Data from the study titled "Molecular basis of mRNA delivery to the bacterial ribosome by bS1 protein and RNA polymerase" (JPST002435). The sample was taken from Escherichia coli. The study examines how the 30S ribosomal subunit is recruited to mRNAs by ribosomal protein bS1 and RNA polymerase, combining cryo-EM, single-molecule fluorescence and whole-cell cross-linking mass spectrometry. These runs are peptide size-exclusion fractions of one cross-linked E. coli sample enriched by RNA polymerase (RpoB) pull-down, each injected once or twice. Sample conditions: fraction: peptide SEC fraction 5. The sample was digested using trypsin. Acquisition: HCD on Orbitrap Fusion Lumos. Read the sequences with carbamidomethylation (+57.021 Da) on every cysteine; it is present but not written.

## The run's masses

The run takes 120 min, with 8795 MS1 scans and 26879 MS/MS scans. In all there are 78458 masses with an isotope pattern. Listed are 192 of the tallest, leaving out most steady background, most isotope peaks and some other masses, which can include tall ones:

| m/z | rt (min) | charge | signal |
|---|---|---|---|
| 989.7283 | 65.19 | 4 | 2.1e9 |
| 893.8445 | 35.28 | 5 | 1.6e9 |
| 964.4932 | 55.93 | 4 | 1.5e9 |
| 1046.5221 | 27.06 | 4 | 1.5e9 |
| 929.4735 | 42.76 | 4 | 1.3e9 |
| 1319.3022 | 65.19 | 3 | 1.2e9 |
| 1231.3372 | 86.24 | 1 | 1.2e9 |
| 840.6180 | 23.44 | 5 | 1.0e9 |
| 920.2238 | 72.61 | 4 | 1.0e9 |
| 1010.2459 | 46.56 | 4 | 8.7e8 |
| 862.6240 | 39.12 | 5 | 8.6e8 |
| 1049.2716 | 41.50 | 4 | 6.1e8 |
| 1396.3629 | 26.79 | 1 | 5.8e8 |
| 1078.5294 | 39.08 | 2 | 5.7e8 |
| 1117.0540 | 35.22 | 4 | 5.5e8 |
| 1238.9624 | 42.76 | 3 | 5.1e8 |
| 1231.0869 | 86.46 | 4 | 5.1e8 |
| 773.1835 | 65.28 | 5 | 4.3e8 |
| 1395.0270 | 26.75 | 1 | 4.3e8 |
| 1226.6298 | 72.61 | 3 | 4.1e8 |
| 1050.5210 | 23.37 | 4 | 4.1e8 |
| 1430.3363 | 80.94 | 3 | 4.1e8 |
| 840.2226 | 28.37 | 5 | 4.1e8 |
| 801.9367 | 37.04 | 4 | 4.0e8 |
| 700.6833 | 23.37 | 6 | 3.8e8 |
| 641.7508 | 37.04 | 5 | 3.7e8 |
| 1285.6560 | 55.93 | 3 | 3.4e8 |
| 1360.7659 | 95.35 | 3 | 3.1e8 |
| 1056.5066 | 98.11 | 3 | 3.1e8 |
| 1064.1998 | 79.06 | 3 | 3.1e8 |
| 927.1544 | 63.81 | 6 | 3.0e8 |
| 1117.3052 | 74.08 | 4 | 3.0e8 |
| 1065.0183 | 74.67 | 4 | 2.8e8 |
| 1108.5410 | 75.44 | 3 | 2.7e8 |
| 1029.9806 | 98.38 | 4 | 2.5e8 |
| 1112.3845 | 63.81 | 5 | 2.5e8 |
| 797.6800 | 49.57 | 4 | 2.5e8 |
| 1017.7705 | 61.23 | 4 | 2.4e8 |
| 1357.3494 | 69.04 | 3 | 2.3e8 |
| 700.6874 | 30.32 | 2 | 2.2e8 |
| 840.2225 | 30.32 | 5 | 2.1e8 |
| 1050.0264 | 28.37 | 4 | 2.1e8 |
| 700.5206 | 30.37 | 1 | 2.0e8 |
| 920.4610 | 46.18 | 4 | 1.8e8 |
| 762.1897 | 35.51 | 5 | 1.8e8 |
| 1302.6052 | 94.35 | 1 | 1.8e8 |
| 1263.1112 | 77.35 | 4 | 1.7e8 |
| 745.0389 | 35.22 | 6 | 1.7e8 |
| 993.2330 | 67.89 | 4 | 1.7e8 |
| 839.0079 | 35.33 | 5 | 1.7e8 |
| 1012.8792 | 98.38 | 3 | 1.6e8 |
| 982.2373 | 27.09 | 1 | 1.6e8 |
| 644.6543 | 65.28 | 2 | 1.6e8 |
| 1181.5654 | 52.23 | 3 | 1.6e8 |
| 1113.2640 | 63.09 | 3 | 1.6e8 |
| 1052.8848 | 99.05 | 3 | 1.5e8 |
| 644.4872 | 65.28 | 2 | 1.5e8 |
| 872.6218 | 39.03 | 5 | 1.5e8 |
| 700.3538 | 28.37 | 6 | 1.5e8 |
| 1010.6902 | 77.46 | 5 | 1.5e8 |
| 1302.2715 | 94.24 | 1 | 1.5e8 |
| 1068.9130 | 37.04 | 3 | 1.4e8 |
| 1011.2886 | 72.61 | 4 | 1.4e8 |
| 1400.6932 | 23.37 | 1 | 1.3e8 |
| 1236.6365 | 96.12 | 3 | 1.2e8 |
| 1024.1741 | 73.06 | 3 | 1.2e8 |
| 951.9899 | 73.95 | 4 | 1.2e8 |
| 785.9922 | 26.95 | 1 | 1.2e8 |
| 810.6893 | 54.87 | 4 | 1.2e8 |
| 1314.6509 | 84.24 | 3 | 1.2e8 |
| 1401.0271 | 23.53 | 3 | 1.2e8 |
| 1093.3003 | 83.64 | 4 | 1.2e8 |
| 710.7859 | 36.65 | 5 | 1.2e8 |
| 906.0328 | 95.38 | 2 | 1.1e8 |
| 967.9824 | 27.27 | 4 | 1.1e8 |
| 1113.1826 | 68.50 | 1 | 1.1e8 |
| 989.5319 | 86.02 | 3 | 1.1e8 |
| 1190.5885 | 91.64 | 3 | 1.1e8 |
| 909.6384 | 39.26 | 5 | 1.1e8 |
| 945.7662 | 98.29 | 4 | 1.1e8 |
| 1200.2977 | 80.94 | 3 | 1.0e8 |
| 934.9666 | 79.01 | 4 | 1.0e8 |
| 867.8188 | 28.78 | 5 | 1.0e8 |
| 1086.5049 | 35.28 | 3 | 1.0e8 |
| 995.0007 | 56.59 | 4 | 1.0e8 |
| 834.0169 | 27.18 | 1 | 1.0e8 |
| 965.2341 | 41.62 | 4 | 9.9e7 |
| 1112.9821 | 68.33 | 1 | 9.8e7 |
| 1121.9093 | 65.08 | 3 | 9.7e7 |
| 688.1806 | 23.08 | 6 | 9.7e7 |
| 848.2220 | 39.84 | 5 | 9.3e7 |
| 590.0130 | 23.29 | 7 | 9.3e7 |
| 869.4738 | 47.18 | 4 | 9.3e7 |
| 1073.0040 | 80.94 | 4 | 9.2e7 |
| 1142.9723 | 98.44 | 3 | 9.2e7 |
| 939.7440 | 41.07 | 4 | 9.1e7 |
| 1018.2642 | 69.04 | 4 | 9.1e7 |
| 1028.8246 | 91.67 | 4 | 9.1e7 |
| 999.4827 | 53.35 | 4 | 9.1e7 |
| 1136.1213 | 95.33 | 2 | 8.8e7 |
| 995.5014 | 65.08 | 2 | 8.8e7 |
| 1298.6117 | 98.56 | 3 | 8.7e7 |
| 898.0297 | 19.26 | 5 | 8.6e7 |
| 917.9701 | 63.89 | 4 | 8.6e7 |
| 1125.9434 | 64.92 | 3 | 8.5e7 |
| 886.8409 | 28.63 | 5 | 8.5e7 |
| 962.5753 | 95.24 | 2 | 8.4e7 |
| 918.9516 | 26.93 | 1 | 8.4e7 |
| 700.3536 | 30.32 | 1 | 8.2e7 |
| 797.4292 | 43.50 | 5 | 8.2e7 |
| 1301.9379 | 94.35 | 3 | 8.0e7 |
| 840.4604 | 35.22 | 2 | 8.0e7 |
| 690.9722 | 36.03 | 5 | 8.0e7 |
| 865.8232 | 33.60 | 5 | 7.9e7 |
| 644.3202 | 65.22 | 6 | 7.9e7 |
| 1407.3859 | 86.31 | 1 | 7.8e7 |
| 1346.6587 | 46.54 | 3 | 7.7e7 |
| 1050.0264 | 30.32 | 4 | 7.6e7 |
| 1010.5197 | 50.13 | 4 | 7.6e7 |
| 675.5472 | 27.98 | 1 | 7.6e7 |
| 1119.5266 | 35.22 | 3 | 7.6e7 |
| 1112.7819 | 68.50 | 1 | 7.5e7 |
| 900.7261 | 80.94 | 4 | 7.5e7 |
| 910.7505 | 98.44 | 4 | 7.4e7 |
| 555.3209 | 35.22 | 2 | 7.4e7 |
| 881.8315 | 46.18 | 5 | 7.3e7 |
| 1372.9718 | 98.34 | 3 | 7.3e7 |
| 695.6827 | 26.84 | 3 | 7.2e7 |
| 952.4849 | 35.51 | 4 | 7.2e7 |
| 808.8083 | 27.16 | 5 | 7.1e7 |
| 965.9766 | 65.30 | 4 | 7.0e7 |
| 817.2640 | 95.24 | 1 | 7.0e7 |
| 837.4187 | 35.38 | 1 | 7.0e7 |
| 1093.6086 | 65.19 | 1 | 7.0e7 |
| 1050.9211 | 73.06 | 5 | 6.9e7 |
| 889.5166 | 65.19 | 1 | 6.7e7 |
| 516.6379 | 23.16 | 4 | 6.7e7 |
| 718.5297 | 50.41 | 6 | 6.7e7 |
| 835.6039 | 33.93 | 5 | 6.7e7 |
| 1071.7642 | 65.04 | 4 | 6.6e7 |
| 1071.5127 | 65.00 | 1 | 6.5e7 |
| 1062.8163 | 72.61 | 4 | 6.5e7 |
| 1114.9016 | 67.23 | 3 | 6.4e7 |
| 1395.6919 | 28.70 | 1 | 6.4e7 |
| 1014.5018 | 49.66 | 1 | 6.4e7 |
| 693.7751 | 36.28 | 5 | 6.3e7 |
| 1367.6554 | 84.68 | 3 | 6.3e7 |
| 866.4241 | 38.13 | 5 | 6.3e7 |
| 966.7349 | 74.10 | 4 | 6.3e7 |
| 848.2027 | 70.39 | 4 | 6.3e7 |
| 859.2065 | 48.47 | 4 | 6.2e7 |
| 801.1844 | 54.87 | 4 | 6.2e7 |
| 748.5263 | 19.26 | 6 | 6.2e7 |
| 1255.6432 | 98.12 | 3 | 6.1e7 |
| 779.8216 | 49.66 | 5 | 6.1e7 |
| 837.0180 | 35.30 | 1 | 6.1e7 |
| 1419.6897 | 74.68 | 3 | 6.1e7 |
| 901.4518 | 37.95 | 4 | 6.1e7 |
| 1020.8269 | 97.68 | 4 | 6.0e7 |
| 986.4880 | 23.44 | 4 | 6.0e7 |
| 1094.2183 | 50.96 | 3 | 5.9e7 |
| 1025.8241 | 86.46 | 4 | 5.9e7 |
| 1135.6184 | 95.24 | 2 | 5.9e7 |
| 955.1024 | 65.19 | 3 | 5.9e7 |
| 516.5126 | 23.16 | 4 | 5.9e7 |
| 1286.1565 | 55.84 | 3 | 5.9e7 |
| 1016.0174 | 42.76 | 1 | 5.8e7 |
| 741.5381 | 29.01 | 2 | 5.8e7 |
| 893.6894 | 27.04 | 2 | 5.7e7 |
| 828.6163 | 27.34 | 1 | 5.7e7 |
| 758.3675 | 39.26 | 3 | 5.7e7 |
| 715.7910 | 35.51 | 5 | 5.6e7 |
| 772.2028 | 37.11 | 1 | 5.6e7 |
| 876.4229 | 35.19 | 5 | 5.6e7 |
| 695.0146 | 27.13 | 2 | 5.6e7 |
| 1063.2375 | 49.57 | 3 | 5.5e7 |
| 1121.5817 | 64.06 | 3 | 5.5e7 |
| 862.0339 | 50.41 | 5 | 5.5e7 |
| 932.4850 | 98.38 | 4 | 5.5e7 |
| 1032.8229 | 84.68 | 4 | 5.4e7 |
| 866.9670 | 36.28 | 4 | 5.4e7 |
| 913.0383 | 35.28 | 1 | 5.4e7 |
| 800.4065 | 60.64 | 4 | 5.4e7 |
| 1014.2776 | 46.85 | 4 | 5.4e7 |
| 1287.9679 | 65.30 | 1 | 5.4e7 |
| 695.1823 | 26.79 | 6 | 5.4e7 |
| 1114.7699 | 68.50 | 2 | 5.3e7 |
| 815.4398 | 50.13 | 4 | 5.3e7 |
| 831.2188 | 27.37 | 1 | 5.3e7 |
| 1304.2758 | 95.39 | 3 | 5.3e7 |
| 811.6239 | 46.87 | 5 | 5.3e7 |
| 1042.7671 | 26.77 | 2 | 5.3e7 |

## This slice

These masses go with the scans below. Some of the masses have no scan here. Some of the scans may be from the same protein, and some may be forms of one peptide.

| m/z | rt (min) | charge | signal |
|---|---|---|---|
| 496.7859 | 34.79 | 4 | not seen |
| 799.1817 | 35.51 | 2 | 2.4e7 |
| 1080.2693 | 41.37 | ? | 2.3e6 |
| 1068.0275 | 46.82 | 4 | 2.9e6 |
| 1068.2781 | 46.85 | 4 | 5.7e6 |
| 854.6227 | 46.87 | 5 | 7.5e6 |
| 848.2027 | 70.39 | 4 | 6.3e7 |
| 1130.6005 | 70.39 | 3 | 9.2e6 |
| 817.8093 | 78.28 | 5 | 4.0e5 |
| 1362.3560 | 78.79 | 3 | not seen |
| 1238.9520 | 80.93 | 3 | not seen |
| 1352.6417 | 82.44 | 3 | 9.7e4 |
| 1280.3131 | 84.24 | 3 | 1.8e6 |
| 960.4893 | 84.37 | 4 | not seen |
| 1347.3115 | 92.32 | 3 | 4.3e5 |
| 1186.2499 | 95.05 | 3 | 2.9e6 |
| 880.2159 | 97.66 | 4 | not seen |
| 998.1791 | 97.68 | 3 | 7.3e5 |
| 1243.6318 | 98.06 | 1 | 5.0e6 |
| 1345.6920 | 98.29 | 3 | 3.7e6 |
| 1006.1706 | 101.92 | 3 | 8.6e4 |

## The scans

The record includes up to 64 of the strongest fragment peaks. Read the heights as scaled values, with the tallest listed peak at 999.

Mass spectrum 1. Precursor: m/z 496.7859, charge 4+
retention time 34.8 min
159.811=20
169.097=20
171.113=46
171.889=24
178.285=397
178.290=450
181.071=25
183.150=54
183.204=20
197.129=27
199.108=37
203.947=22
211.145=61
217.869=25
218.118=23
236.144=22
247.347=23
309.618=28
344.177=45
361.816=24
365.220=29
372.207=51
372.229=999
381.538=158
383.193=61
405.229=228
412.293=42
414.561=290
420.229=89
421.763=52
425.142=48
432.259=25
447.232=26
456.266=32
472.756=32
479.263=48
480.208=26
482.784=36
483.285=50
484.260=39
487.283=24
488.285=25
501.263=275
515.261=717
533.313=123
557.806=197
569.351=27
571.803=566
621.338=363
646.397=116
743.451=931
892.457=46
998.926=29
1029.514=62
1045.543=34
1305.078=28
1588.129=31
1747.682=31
Peak assignments:
171.113  a2
183.150  int. PL-28
197.129  int. VP
199.108  b2
211.145  int. PL
372.229  y6^2
381.538  b11^3
414.561  b12^3
420.229  y3
421.763  y7^2
484.260  int. PLLC
515.261  b10^2
533.313  y4
571.803  b11^2
621.338  b12^2
646.397  y5
743.451  y6
892.457  b9
1029.514  b10
Assignment: PTADSLHLGHLVPLLCLK
How sure: strong
Other possibilities: none

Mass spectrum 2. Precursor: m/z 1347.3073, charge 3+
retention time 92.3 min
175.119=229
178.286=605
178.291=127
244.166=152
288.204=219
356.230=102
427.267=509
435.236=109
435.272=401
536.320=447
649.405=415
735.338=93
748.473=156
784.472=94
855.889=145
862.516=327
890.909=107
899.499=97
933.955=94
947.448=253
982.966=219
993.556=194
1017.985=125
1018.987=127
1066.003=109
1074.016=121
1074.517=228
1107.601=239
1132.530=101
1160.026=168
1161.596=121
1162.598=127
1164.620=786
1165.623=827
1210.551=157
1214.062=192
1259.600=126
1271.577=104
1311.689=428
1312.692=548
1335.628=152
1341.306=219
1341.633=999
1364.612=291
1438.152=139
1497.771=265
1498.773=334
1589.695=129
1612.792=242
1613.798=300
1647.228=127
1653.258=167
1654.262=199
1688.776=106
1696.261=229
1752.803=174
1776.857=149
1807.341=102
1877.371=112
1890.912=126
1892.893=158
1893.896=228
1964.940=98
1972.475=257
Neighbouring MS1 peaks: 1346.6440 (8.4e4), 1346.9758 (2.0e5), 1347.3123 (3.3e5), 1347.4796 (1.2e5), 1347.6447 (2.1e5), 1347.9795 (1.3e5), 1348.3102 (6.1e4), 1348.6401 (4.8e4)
Peak assignments:
175.119  y1
288.204  y2
356.230  b3
427.267  b4
435.272  y3
536.320  y4
649.405  y5
735.338  int. PFLDFD
748.473  y6
784.472  b7
862.516  y7
899.499  b8
947.448  b17^2
982.966  b18^2
993.556  y8
1107.601  y9
1132.530  b21^2
1161.596  b10
1162.598  b10 13C
1164.620  y10
1165.623  y10 13C
1214.062  b22^2
1271.577  b23^2
1311.689  y11
1312.692  y11 13C
1364.612  b24^2
1438.152  b25^2
1497.771  y12
1498.773  y12 13C
1612.792  y13
1613.798  y13 13C
Assignment: KQVAPFLDFDCGEN[Deamidated]SAIAANNYDWFGNMNVLTFLR via the M+1 peak
How sure: weak
Other possibilities: KQVAPFLDFDCGENSAIAANN[Deamidated]YDWFGNMNVLTFLR via the M+1 peak - very weak; KQVAPFLDFDCGENSAIAAN[Deamidated]NYDWFGNMNVLTFLR via the M+1 peak - very weak

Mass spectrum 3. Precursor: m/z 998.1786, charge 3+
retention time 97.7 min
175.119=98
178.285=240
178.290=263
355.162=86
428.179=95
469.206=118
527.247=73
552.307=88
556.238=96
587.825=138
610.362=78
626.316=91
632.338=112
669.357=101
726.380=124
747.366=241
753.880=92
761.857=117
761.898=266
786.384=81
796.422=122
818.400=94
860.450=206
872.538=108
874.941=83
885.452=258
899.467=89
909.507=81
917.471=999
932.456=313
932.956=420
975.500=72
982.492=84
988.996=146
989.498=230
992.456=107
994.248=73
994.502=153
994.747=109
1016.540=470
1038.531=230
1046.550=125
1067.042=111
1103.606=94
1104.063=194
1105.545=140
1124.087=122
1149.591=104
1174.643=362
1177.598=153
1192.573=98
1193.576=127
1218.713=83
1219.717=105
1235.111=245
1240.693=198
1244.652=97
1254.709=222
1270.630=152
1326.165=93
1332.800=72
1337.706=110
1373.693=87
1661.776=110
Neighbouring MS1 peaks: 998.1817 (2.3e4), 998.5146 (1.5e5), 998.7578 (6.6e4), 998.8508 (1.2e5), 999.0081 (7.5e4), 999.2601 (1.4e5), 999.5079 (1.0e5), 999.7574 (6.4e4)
Peak assignments:
175.119  y1
355.162  int. PAAD
632.338  y6
747.366  y7
753.880  b14^2
860.450  y8
874.941  b16^2
899.467  y9-18
917.471  y9
932.456  b17^2
932.956  b17^2 13C
988.996  b18^2
989.498  b18^2 13C
1016.540  y10
1038.531  b19^2
1067.042  b20^2
1244.652  y12
1326.165  y25^2
1373.693  y13
Assignment: IDLPAADPERVAEEIEDIVGIDATDAVR
How sure: strong
Other possibilities: none

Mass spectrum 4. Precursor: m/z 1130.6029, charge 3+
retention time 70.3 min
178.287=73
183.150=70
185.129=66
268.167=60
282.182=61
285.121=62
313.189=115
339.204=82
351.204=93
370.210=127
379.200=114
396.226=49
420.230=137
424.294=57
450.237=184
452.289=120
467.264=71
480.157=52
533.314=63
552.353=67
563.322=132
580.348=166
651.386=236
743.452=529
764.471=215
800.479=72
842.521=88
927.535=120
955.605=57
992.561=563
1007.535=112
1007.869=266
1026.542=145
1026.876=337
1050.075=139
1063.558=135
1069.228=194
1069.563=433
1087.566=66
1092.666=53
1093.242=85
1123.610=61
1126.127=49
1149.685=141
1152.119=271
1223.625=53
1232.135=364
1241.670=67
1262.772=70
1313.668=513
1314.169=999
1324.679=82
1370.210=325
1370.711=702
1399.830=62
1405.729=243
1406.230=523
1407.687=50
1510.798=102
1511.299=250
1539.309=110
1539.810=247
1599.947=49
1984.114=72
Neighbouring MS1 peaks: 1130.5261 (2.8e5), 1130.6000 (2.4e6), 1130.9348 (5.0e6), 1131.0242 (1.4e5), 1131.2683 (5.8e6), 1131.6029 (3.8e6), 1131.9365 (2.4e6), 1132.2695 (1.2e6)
Relative to scan 1, this peptide measures about 1405.67 Da heavier. Recurring here: that scan's y3, y4 and y6.
Peak assignments:
185.129  b2
268.167  int. GPI
282.182  int. PIA
313.189  b3
339.204  int. GPIA
370.210  b4
396.226  int. QGPI
420.230  y3
450.237  b5-17
467.264  b5
480.157  int. CGFD
533.314  y4
552.353  a6
563.322  b6-17
580.348  b6
651.386  b7
743.452  y6
764.471  b8
800.479  y14^2
842.521  y7
927.535  b9
955.605  y8
992.561  y18^2
1026.542  y28^3
1026.876  y28^3 13C
1050.075  y19^2
1069.228  y29^3
1069.563  b10-18
1087.566  b10
1092.666  y9
1123.610  y20^2
1149.685  y10
1152.119  y21^2
1223.625  y22-17^2
1232.135  y22^2
1262.772  y11
1313.668  y23^2
1314.169  y23^2 13C
1370.210  y24^2
1370.711  y24^2 13C
1399.830  y12
1405.729  y25^2
1406.230  y25^2 13C
1510.798  y27^2
1511.299  y27^2 13C
1539.309  y28^2
1539.810  y28^2 13C
1599.947  y14
1984.114  y18
Assignment: LAQGPIALYCGFDPTADSLHLGHLVPLLCLK
How sure: very strong
Other possibilities: none

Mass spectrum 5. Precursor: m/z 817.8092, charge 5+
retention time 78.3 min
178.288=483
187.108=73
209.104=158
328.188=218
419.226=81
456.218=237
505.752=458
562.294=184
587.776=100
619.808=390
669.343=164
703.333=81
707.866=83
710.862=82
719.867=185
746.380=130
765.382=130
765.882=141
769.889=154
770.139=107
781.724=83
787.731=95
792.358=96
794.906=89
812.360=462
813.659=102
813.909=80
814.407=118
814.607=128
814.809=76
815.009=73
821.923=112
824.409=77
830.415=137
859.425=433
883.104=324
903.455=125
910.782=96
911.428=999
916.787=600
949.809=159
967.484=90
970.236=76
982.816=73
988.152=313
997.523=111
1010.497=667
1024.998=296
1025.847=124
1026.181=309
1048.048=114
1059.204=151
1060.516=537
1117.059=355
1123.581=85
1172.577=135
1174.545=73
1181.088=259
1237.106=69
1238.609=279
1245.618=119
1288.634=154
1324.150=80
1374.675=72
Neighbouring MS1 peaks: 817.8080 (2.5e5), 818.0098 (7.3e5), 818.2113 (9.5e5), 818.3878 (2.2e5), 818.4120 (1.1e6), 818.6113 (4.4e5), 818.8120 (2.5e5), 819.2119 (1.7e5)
Peak assignments:
209.104  b2
328.188  int. DLV
419.226  y4
456.218  b8^2
505.752  b9^2
562.294  b10^2
619.808  b11^2
669.343  b12^2
703.333  int. PYDDLV
707.866  y13^2
710.862  b13-18^2
719.867  b13^2
746.380  b14-18^2
765.382  y14^2
765.882  y14^2 13C
787.731  y21^3
812.360  b7
814.407  p-17^5
814.607  p-17^5 13C
814.809  p-17^5 13C2
815.009  p-17^5 13C3
821.923  y15^2
830.415  y22^3
859.425  y23^3
883.104  y24^3
903.455  y16^2
911.428  b8
916.787  y25^3
949.809  y26^3
967.484  y17^2
988.152  y27^3
1010.497  b9
1024.998  y18^2
1025.847  y28^3
1026.181  y28^3 13C
1060.516  y19^2
1117.059  y20^2
1123.581  b10
1172.577  y21-17^2
1181.088  y21^2
1238.609  b11
1288.634  y23^2
1324.150  y24^2
1374.675  y25^2
Assignment: AHPYDDLVVLDVTASQQLADQYLDFASHGFHVISANK
How sure: very strong
Other possibilities: none

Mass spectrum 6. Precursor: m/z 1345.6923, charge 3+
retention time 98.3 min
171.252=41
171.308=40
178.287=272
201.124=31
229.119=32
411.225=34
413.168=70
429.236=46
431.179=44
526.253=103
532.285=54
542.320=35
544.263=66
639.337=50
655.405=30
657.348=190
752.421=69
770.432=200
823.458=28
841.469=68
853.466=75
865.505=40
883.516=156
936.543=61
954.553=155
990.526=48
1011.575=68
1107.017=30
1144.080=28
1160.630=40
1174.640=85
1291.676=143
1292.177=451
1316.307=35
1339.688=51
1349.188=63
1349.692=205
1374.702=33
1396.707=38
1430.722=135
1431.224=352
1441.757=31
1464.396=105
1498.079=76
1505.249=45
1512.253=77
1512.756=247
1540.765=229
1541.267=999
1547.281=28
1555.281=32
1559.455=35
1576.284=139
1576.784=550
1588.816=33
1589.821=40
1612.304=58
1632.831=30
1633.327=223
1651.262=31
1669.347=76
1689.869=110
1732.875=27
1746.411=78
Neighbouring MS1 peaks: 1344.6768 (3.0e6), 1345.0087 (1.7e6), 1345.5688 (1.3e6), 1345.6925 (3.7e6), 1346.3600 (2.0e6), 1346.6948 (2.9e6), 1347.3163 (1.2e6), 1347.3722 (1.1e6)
Peak assignments:
201.124  a2
229.119  b2
411.225  int. DPVV
413.168  b4-18
429.236  int. IDSI
431.179  b4
526.253  b5-18
532.285  y5
544.263  b5
639.337  b6-18
657.348  b6
752.421  b7-18
770.432  b7
853.466  y8
865.505  b8-18
883.516  b8
936.543  b9-18
954.553  b9
990.526  y9
1011.575  b10
1144.080  y20^2
1160.630  y11
1174.640  b11
1291.676  y23^2
1292.177  y23^2 13C
1339.688  p-17^3
1349.188  y24^2
1349.692  y24^2 13C
1430.722  y25^2
1431.224  y25^2 13C
1512.253  y26^2
1512.756  y26^2 13C
1540.765  y27^2
1541.267  y27^2 13C
1576.284  y28^2
1576.784  y28^2 13C
1588.816  y14
1589.821  y14 13C
1632.831  y29^2
1633.327  y29^2 13C
Assignment: DIDSILLLAGYYDPVVAQAWLENWQGLHHAIATGQR via the M+1 peak
How sure: weak
Other possibilities: DIDSILLLAGYYDPVVAQ[Deamidated]AWLENWQGLHHAIATGQR - very weak

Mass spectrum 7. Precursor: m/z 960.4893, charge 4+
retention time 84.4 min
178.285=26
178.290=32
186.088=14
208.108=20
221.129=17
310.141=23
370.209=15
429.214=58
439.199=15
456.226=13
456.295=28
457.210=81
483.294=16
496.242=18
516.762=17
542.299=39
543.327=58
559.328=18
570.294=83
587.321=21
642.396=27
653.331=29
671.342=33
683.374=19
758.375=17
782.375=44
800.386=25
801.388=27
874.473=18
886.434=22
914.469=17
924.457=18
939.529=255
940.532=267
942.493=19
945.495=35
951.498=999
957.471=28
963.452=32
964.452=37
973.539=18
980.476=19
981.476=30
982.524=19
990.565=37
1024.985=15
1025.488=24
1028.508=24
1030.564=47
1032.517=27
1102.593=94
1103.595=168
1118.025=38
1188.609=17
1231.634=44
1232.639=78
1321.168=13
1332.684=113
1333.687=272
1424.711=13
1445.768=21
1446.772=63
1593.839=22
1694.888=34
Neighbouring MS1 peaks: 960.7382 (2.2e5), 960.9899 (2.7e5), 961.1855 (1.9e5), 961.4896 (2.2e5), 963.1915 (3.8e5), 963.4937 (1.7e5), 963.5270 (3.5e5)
Peak assignments:
186.088  b2
370.209  b4
483.294  b5
496.242  y4
683.374  b7
758.375  y6
886.434  y7
957.471  y8
981.476  y18^2
982.524  b10
1024.985  y19^2
1025.488  y19^2 13C
1028.508  y9
1118.025  y20^2
1321.168  b25^2
1424.711  y13
Assignment: GQIAIEAGLEPLADLLWSDPSHTPEVAAAQYVYADK
How sure: strong
Other possibilities: none

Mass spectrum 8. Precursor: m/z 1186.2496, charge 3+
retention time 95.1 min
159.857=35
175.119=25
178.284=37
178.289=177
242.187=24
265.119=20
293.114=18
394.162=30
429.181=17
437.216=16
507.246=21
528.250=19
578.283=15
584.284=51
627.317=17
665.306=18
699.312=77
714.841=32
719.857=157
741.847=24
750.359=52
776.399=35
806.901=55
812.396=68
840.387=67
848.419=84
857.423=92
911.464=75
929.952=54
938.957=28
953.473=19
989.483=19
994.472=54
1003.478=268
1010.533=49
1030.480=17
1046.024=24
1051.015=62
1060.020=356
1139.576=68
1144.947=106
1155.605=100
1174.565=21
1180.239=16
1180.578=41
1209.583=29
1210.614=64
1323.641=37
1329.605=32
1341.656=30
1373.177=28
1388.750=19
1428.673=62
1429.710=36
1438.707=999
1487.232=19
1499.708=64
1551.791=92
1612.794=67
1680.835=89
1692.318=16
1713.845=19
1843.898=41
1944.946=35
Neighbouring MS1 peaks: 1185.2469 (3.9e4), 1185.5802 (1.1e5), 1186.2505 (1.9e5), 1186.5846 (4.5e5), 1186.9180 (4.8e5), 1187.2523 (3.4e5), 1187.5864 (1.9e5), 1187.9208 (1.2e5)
Peak assignments:
175.119  y1
265.119  int. TY
293.114  int. YE
394.162  int. TYE
429.181  int. PMAE
437.216  y3
507.246  int. LTYE
528.250  int. PMAEV
584.284  y4
627.317  int. PMAEVV
665.306  b12^2
699.312  y5
714.841  b13^2
719.857  y12^2
741.847  b14-17^2
750.359  b14^2
776.399  y13^2
806.901  b15^2
812.396  y6
848.419  b16-18^2
857.423  b16^2
911.464  y7
929.952  b17-18^2
938.957  b17^2
994.472  b18-18^2
1003.478  b18^2
1010.533  y8
1030.480  b9
1051.015  b19-18^2
1060.020  b19^2
1139.576  y9
1180.239  p-18^3
1180.578  p-17^3
1209.583  b22^2
1210.614  y10
1323.641  b24^2
1329.605  b12
1341.656  y11
1373.177  b25^2
1428.673  b13
1429.710  b26^2
1438.707  y12
1487.232  b27^2
1499.708  b14
1551.791  y13
1612.794  b15
1680.835  y14
1692.318  y29-17^2
1713.845  b16
1843.898  y15
1944.946  y16
Assignment: GVQTNMVYHGNQVALTYEIPMAEVVLDFFDR
How sure: very strong
Other possibilities: none

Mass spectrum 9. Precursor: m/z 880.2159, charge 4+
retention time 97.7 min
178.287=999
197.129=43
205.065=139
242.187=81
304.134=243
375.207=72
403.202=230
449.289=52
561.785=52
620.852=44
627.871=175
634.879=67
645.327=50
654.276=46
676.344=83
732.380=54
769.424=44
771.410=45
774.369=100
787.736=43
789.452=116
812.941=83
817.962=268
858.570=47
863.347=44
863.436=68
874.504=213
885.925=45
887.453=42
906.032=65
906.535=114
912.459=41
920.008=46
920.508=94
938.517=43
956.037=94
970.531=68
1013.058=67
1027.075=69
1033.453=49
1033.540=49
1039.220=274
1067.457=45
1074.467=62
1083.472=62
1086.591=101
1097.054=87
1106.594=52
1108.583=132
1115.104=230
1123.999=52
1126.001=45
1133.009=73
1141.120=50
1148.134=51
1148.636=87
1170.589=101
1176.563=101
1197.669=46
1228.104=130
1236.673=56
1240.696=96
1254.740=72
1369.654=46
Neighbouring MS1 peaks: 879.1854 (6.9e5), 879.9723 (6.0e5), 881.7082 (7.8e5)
Peak assignments:
205.065  b2
242.187  y2-18
304.134  b3
375.207  a4
403.202  b4
645.327  int. PGTLFE
771.410  b8
789.452  y15^2
817.962  y16^2
858.570  y8
874.504  y17^2
956.037  y18^2
1013.058  y19^2
1039.220  y29^3
1086.591  y20^2
1106.594  y21-17^2
1115.104  y21^2
1176.563  b11
Assignment: GM[Oxidation]VVPGTLFEELGFNYIGPVDGHDVLGLITTLK
How sure: strong
Other possibilities: none

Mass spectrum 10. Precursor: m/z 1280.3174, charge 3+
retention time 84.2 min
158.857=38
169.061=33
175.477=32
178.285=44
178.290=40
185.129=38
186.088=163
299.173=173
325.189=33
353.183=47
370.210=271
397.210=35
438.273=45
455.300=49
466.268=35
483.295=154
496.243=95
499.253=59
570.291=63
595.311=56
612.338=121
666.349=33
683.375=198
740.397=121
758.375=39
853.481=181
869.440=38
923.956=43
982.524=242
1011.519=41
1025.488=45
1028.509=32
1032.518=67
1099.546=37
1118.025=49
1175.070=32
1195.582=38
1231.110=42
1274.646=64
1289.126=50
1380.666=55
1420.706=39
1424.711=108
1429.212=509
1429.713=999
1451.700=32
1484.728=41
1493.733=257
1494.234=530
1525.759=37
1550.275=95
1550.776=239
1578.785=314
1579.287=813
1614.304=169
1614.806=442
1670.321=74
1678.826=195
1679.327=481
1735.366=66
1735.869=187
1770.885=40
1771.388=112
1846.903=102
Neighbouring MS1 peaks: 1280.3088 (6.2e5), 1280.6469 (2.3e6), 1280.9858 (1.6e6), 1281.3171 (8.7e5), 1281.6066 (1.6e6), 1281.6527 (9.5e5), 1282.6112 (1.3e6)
The same neutral mass as scan 7, at another charge and at about the same time. The peaks in common include scan 7's b5, b7, b10, y4, y6, y9, y13 and y20^2.
Peak assignments:
169.061  b2-17
185.129  int. IA
186.088  b2
299.173  b3
353.183  b4-17
370.210  b4
397.210  int. GLEP
455.300  a5
466.268  b5-17
483.295  b5
496.243  y4
595.311  y5
612.338  b6
666.349  b7-17
683.375  b7
740.397  b8
758.375  y6
853.481  b9
923.956  y17^2
982.524  b10
1028.509  y9
1099.546  y10
1118.025  y20^2
1231.110  y22^2
1274.646  p-17^3
1420.706  y26-17^2
1424.711  y13
1429.212  y26^2
1429.713  y26^2 13C
1484.728  y27-18^2
1493.733  y27^2
1494.234  y27^2 13C
1525.759  y14
1550.275  y28^2
1550.776  y28^2 13C
1578.785  y29^2
1579.287  y29^2 13C
1614.304  y30^2
1614.806  y30^2 13C
1670.321  y31-17^2
1678.826  y31^2
1679.327  y31^2 13C
1735.366  y32^2
1735.869  y32^2 13C
1770.885  y33^2
1771.388  y33^2 13C
1846.903  y17
Assignment: GQIAIEAGLEPLADLLWSDPSHTPEVAAAQYVYADK
How sure: very strong
Other possibilities: none

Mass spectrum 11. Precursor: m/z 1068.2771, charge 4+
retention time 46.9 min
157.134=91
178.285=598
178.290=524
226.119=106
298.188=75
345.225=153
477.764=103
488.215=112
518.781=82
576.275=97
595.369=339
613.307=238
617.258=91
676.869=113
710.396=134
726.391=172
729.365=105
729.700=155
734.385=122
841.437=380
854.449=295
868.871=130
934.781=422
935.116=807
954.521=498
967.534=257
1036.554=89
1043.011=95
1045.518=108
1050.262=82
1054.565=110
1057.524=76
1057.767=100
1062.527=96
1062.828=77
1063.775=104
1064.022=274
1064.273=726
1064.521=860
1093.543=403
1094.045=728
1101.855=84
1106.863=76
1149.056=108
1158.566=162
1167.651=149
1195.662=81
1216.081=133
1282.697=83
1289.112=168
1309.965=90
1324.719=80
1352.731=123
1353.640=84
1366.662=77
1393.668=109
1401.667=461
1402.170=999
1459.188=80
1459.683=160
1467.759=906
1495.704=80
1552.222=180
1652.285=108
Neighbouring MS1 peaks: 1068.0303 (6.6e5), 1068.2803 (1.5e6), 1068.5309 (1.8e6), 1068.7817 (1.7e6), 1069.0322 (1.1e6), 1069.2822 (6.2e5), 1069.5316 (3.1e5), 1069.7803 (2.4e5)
Peak assignments:
226.119  int. PQ
298.188  y5^2
345.225  y3
477.764  y8^2
488.215  int. DPQF
518.781  b10-18^2
595.369  y5
613.307  b6
617.258  int. PQFDE
676.869  b13^2
710.396  y6
726.391  b7
729.365  y18^3
729.700  y18^3 13C
734.385  b14^2
841.437  y7
854.449  b8
934.781  y23^3
935.116  y23^3 13C
954.521  y8
967.534  b9
1036.554  b10-18
1054.565  b10
1063.775  p-17^4
1064.022  p-17^4 13C
1064.273  p-17^4 13C2
1064.521  p-17^4 13C3
1093.543  y18^2
1094.045  y18^2 13C
1149.056  y19-18^2
1167.651  b11
1195.662  y10
1289.112  y21^2
1324.719  y11
1352.731  b13
1401.667  y23^2
1402.170  y23^2 13C
1459.188  y24^2
1459.683  y24^2 13C
1467.759  b14
Assignment: GRNEGVLQLSLNADPQFDEPPKESYCEQIIMDHLGLR via the M+1 peak
How sure: moderate
Other possibilities: GRNEGVLQLSLNADPQ[Deamidated]FDEPPKESYCEQIIMDHLGLR - very weak
The 1 Da shift has two readings: isotope or deamidation.

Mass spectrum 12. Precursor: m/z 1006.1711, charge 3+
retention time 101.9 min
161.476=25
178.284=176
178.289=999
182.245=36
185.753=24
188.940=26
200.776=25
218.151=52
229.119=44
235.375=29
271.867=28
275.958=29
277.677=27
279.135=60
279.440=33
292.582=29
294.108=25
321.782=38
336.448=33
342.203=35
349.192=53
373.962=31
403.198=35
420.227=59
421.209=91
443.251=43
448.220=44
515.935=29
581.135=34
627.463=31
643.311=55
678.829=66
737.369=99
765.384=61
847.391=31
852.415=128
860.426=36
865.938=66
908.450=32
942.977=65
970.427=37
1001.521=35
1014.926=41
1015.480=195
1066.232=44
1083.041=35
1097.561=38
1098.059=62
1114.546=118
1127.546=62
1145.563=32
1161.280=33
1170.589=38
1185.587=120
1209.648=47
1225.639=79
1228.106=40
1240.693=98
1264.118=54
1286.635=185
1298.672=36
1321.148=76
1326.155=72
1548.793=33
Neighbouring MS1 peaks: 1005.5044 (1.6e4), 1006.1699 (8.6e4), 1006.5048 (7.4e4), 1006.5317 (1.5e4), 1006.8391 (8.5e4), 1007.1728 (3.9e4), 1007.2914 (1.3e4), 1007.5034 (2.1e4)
Peak assignments:
218.151  y2
229.119  b2
342.203  b3
349.192  y3
403.198  y4-17
420.227  y4
421.209  int. AVYS
443.251  b4
765.384  y7
852.415  y8
1015.480  y9
1114.546  y10
1127.546  b10-18
1145.563  b10
1185.587  y11
1286.635  y12
Assignment: DLLTQCEATIASAVSAVTAVYSTE[Methyl]TAMAK
How sure: weak
Other possibilities: none

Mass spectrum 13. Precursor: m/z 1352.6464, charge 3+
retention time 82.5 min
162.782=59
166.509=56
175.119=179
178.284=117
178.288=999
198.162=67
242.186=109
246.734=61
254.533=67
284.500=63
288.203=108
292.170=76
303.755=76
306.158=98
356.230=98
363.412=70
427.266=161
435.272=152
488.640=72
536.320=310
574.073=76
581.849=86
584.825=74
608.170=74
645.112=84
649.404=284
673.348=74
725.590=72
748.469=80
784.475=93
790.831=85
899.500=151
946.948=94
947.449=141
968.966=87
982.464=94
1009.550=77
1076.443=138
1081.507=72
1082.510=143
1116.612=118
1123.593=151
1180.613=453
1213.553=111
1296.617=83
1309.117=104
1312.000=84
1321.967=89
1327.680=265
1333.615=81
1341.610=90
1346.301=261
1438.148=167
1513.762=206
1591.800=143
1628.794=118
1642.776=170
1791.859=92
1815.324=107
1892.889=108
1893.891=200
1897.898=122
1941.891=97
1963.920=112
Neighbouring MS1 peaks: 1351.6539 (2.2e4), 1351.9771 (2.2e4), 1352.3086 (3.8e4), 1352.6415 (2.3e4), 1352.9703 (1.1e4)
Peak assignments:
175.119  y1
288.203  y2
356.230  b3
427.266  b4
435.272  y3
536.320  y4
649.404  y5
748.469  y6
784.475  b7
899.500  b8
946.948  b17^2
947.449  b17^2 13C
982.464  b18^2
1009.550  y8
1081.507  y18^2
1116.612  y10-64
1123.593  y9
1180.613  y10
1213.553  b22^2
1327.680  y11
1346.301  p-17^3
1438.148  y25-18^2
1513.762  y12
1628.794  y13
1791.859  y14
1892.889  b17
1893.891  b17 13C
1963.920  b18
Assignment: KQVAPFLDFDCGENSAIAANNYDWFGNM[Oxidation]NVLTFLR via the M+2 peak
How sure: very strong
Other possibilities: none

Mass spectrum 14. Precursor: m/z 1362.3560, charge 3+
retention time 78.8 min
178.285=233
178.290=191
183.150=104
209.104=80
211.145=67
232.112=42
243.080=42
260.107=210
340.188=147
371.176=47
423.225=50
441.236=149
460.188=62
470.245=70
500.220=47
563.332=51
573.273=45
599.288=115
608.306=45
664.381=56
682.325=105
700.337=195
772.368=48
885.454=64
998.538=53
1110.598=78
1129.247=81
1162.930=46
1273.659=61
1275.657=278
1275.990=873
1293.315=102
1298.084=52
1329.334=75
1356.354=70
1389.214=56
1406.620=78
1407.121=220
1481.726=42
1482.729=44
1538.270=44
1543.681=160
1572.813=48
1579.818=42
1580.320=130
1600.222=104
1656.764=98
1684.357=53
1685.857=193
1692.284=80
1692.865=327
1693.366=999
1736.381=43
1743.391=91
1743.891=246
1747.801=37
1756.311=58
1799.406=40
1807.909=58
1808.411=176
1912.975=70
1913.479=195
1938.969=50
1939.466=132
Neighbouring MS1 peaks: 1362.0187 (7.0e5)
Peak assignments:
209.104  b2
1356.354  p-18^3
1481.726  y27^2
1538.270  y28^2
1938.969  y35^2
1939.466  y35^2 13C
Assignment: AHPYDDLVVLDVTASQQLADQYLDFASHGFHVISANK
How sure: weak
Other possibilities: none

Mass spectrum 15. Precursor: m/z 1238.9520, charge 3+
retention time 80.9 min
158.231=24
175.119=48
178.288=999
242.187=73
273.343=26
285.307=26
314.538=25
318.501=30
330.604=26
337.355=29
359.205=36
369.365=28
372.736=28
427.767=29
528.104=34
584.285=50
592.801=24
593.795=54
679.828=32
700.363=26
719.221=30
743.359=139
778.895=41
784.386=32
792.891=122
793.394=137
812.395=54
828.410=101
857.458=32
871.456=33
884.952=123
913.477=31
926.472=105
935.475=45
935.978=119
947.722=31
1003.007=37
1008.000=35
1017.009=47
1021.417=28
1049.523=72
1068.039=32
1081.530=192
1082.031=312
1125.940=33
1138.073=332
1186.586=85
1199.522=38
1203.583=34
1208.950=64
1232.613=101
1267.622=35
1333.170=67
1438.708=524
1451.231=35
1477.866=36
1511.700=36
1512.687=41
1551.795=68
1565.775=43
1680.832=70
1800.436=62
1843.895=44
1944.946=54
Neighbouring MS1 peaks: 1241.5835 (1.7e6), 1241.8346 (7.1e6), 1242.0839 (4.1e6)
Peak assignments:
175.119  y1
584.285  y4
593.795  b10^2
743.359  b13^2
792.891  b14^2
793.394  b14^2 13C
812.395  y6
828.410  b15^2
884.952  b16^2
926.472  b17-18^2
935.475  b17^2
935.978  b17^2 13C
1008.000  b18-18^2
1017.009  b18^2
1049.523  b9
1081.530  b19^2
1082.031  b19^2 13C
1138.073  b20^2
1186.586  b10
1232.613  p-17^3
1438.708  y12
1451.231  b26^2
1551.795  y13
1680.832  y14
1843.895  y15
1944.946  y16
Assignment: RGVQTNMVYHGNQVALTYEIPMAEVVLDFFDR via the M+2 peak
How sure: strong
Other possibilities: none

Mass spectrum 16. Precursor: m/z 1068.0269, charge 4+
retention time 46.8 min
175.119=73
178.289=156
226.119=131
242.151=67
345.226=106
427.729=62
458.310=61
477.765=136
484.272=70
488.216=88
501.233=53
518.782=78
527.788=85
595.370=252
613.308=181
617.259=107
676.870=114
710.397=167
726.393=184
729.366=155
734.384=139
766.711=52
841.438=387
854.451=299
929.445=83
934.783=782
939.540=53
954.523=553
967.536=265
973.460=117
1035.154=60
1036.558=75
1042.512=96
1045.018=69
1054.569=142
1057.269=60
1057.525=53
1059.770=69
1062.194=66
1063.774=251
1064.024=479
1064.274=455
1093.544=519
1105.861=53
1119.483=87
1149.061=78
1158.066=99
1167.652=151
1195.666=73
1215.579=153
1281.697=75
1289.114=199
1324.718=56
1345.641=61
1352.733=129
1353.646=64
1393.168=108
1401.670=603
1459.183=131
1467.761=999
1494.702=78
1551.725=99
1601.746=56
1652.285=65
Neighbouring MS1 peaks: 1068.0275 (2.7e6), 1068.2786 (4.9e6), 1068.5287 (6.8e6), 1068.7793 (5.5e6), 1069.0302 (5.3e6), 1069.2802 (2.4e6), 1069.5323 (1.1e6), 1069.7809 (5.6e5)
Peak assignments:
175.119  y1
226.119  int. PQ
242.151  int. LQ
345.226  y3
427.729  b8^2
458.310  y4
477.765  y8^2
484.272  b9^2
488.216  int. DPQF
518.782  b10-18^2
527.788  b10^2
595.370  y5
613.308  b6
617.259  int. PQFDE
676.870  b13^2
710.397  y6
726.393  b7
729.366  y18^3
734.384  b14^2
841.438  y7
854.451  b8
934.783  y23^3
939.540  a9
954.523  y8
967.536  b9
1036.558  b10-18
1042.512  b19^2
1045.018  y17^2
1054.569  b10
1063.774  p-17^4
1064.024  p-17^4 13C
1064.274  p-17^4 13C2
1093.544  y18^2
1105.861  b29^3
1149.061  y19-18^2
1158.066  y19^2
1167.652  b11
1195.666  y10
1215.579  y20^2
1281.697  b12
1289.114  y21^2
1324.718  y11
1352.733  b13
1401.670  y23^2
1459.183  y24^2
1467.761  b14
1494.702  y25^2
1551.725  y26^2
1601.746  b28^2
Assignment: GRNEGVLQLSLNADPQFDEPPKESYCEQIIMDHLGLR
How sure: very strong
Other possibilities: none

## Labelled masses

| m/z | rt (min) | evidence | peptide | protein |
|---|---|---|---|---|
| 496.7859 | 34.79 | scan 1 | PTADSLHLGHLVPLLCLK | tyrS |
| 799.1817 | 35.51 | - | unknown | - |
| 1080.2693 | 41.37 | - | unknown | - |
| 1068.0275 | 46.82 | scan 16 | GRNEGVLQLSLNADPQFDEPPKESYCEQIIMDHLGLR | yhgF |
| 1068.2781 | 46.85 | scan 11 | GRNEGVLQLSLNADPQFDEPPKESYCEQIIMDHLGLR via the M+1 peak (uncertain) | yhgF |
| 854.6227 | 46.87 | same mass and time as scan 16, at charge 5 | GRNEGVLQLSLNADPQFDEPPKESYCEQIIMDHLGLR | yhgF |
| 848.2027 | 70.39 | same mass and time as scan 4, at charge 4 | LAQGPIALYCGFDPTADSLHLGHLVPLLCLK | tyrS |
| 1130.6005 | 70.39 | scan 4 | LAQGPIALYCGFDPTADSLHLGHLVPLLCLK | tyrS |
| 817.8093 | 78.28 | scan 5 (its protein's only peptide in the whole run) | AHPYDDLVVLDVTASQQLADQYLDFASHGFHVISANK | metL (rests on one peptide) |
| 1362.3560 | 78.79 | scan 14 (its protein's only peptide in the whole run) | AHPYDDLVVLDVTASQQLADQYLDFASHGFHVISANK (uncertain) | metL, if the peptide is right (rests on one peptide) |
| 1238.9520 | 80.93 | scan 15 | RGVQTNMVYHGNQVALTYEIPMAEVVLDFFDR via the M+2 peak | lepA |
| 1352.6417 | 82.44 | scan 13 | KQVAPFLDFDCGENSAIAANNYDWFGNM[Oxidation]NVLTFLR via the M+2 peak | tyrS |
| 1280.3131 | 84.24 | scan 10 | GQIAIEAGLEPLADLLWSDPSHTPEVAAAQYVYADK | yhgF |
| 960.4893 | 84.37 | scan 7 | GQIAIEAGLEPLADLLWSDPSHTPEVAAAQYVYADK | yhgF |
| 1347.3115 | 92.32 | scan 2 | KQVAPFLDFDCGEN[Deamidated]SAIAANNYDWFGNMNVLTFLR via the M+1 peak (uncertain) | tyrS |
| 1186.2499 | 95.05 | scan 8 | GVQTNMVYHGNQVALTYEIPMAEVVLDFFDR | lepA |
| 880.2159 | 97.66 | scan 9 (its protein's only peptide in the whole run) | GM[Oxidation]VVPGTLFEELGFNYIGPVDGHDVLGLITTLK | dxs (rests on one peptide) |
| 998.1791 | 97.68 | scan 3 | IDLPAADPERVAEEIEDIVGIDATDAVR | lepA |
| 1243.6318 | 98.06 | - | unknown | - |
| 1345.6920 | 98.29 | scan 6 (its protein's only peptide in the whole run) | DIDSILLLAGYYDPVVAQAWLENWQGLHHAIATGQR via the M+1 peak (uncertain) | ygiF, if the peptide is right (rests on one peptide) |
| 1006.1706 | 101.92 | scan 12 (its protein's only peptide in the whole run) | DLLTQCEATIASAVSAVTAVYSTE[Methyl]TAMAK (only a guess) | ygiF, if the peptide is right (rests on one peptide) |

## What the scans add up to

- Scans 1, 2, 4 and 13: 3 peptides of Tyrosine--tRNA ligase (tyrS, P0AGK0). These scans cover residues 29-59 and 106-140 of its 424 residues.
- Scans 3, 8 and 15: 3 peptides of Elongation factor 4 (lepA, P60787). These scans cover residues 133-160 and 426-457 of its 599 residues.
- Scans 7, 10, 11 and 16: 2 peptides of Protein YhgF (yhgF, P46837). These scans cover residues 115-150 and 229-265 of its 773 residues.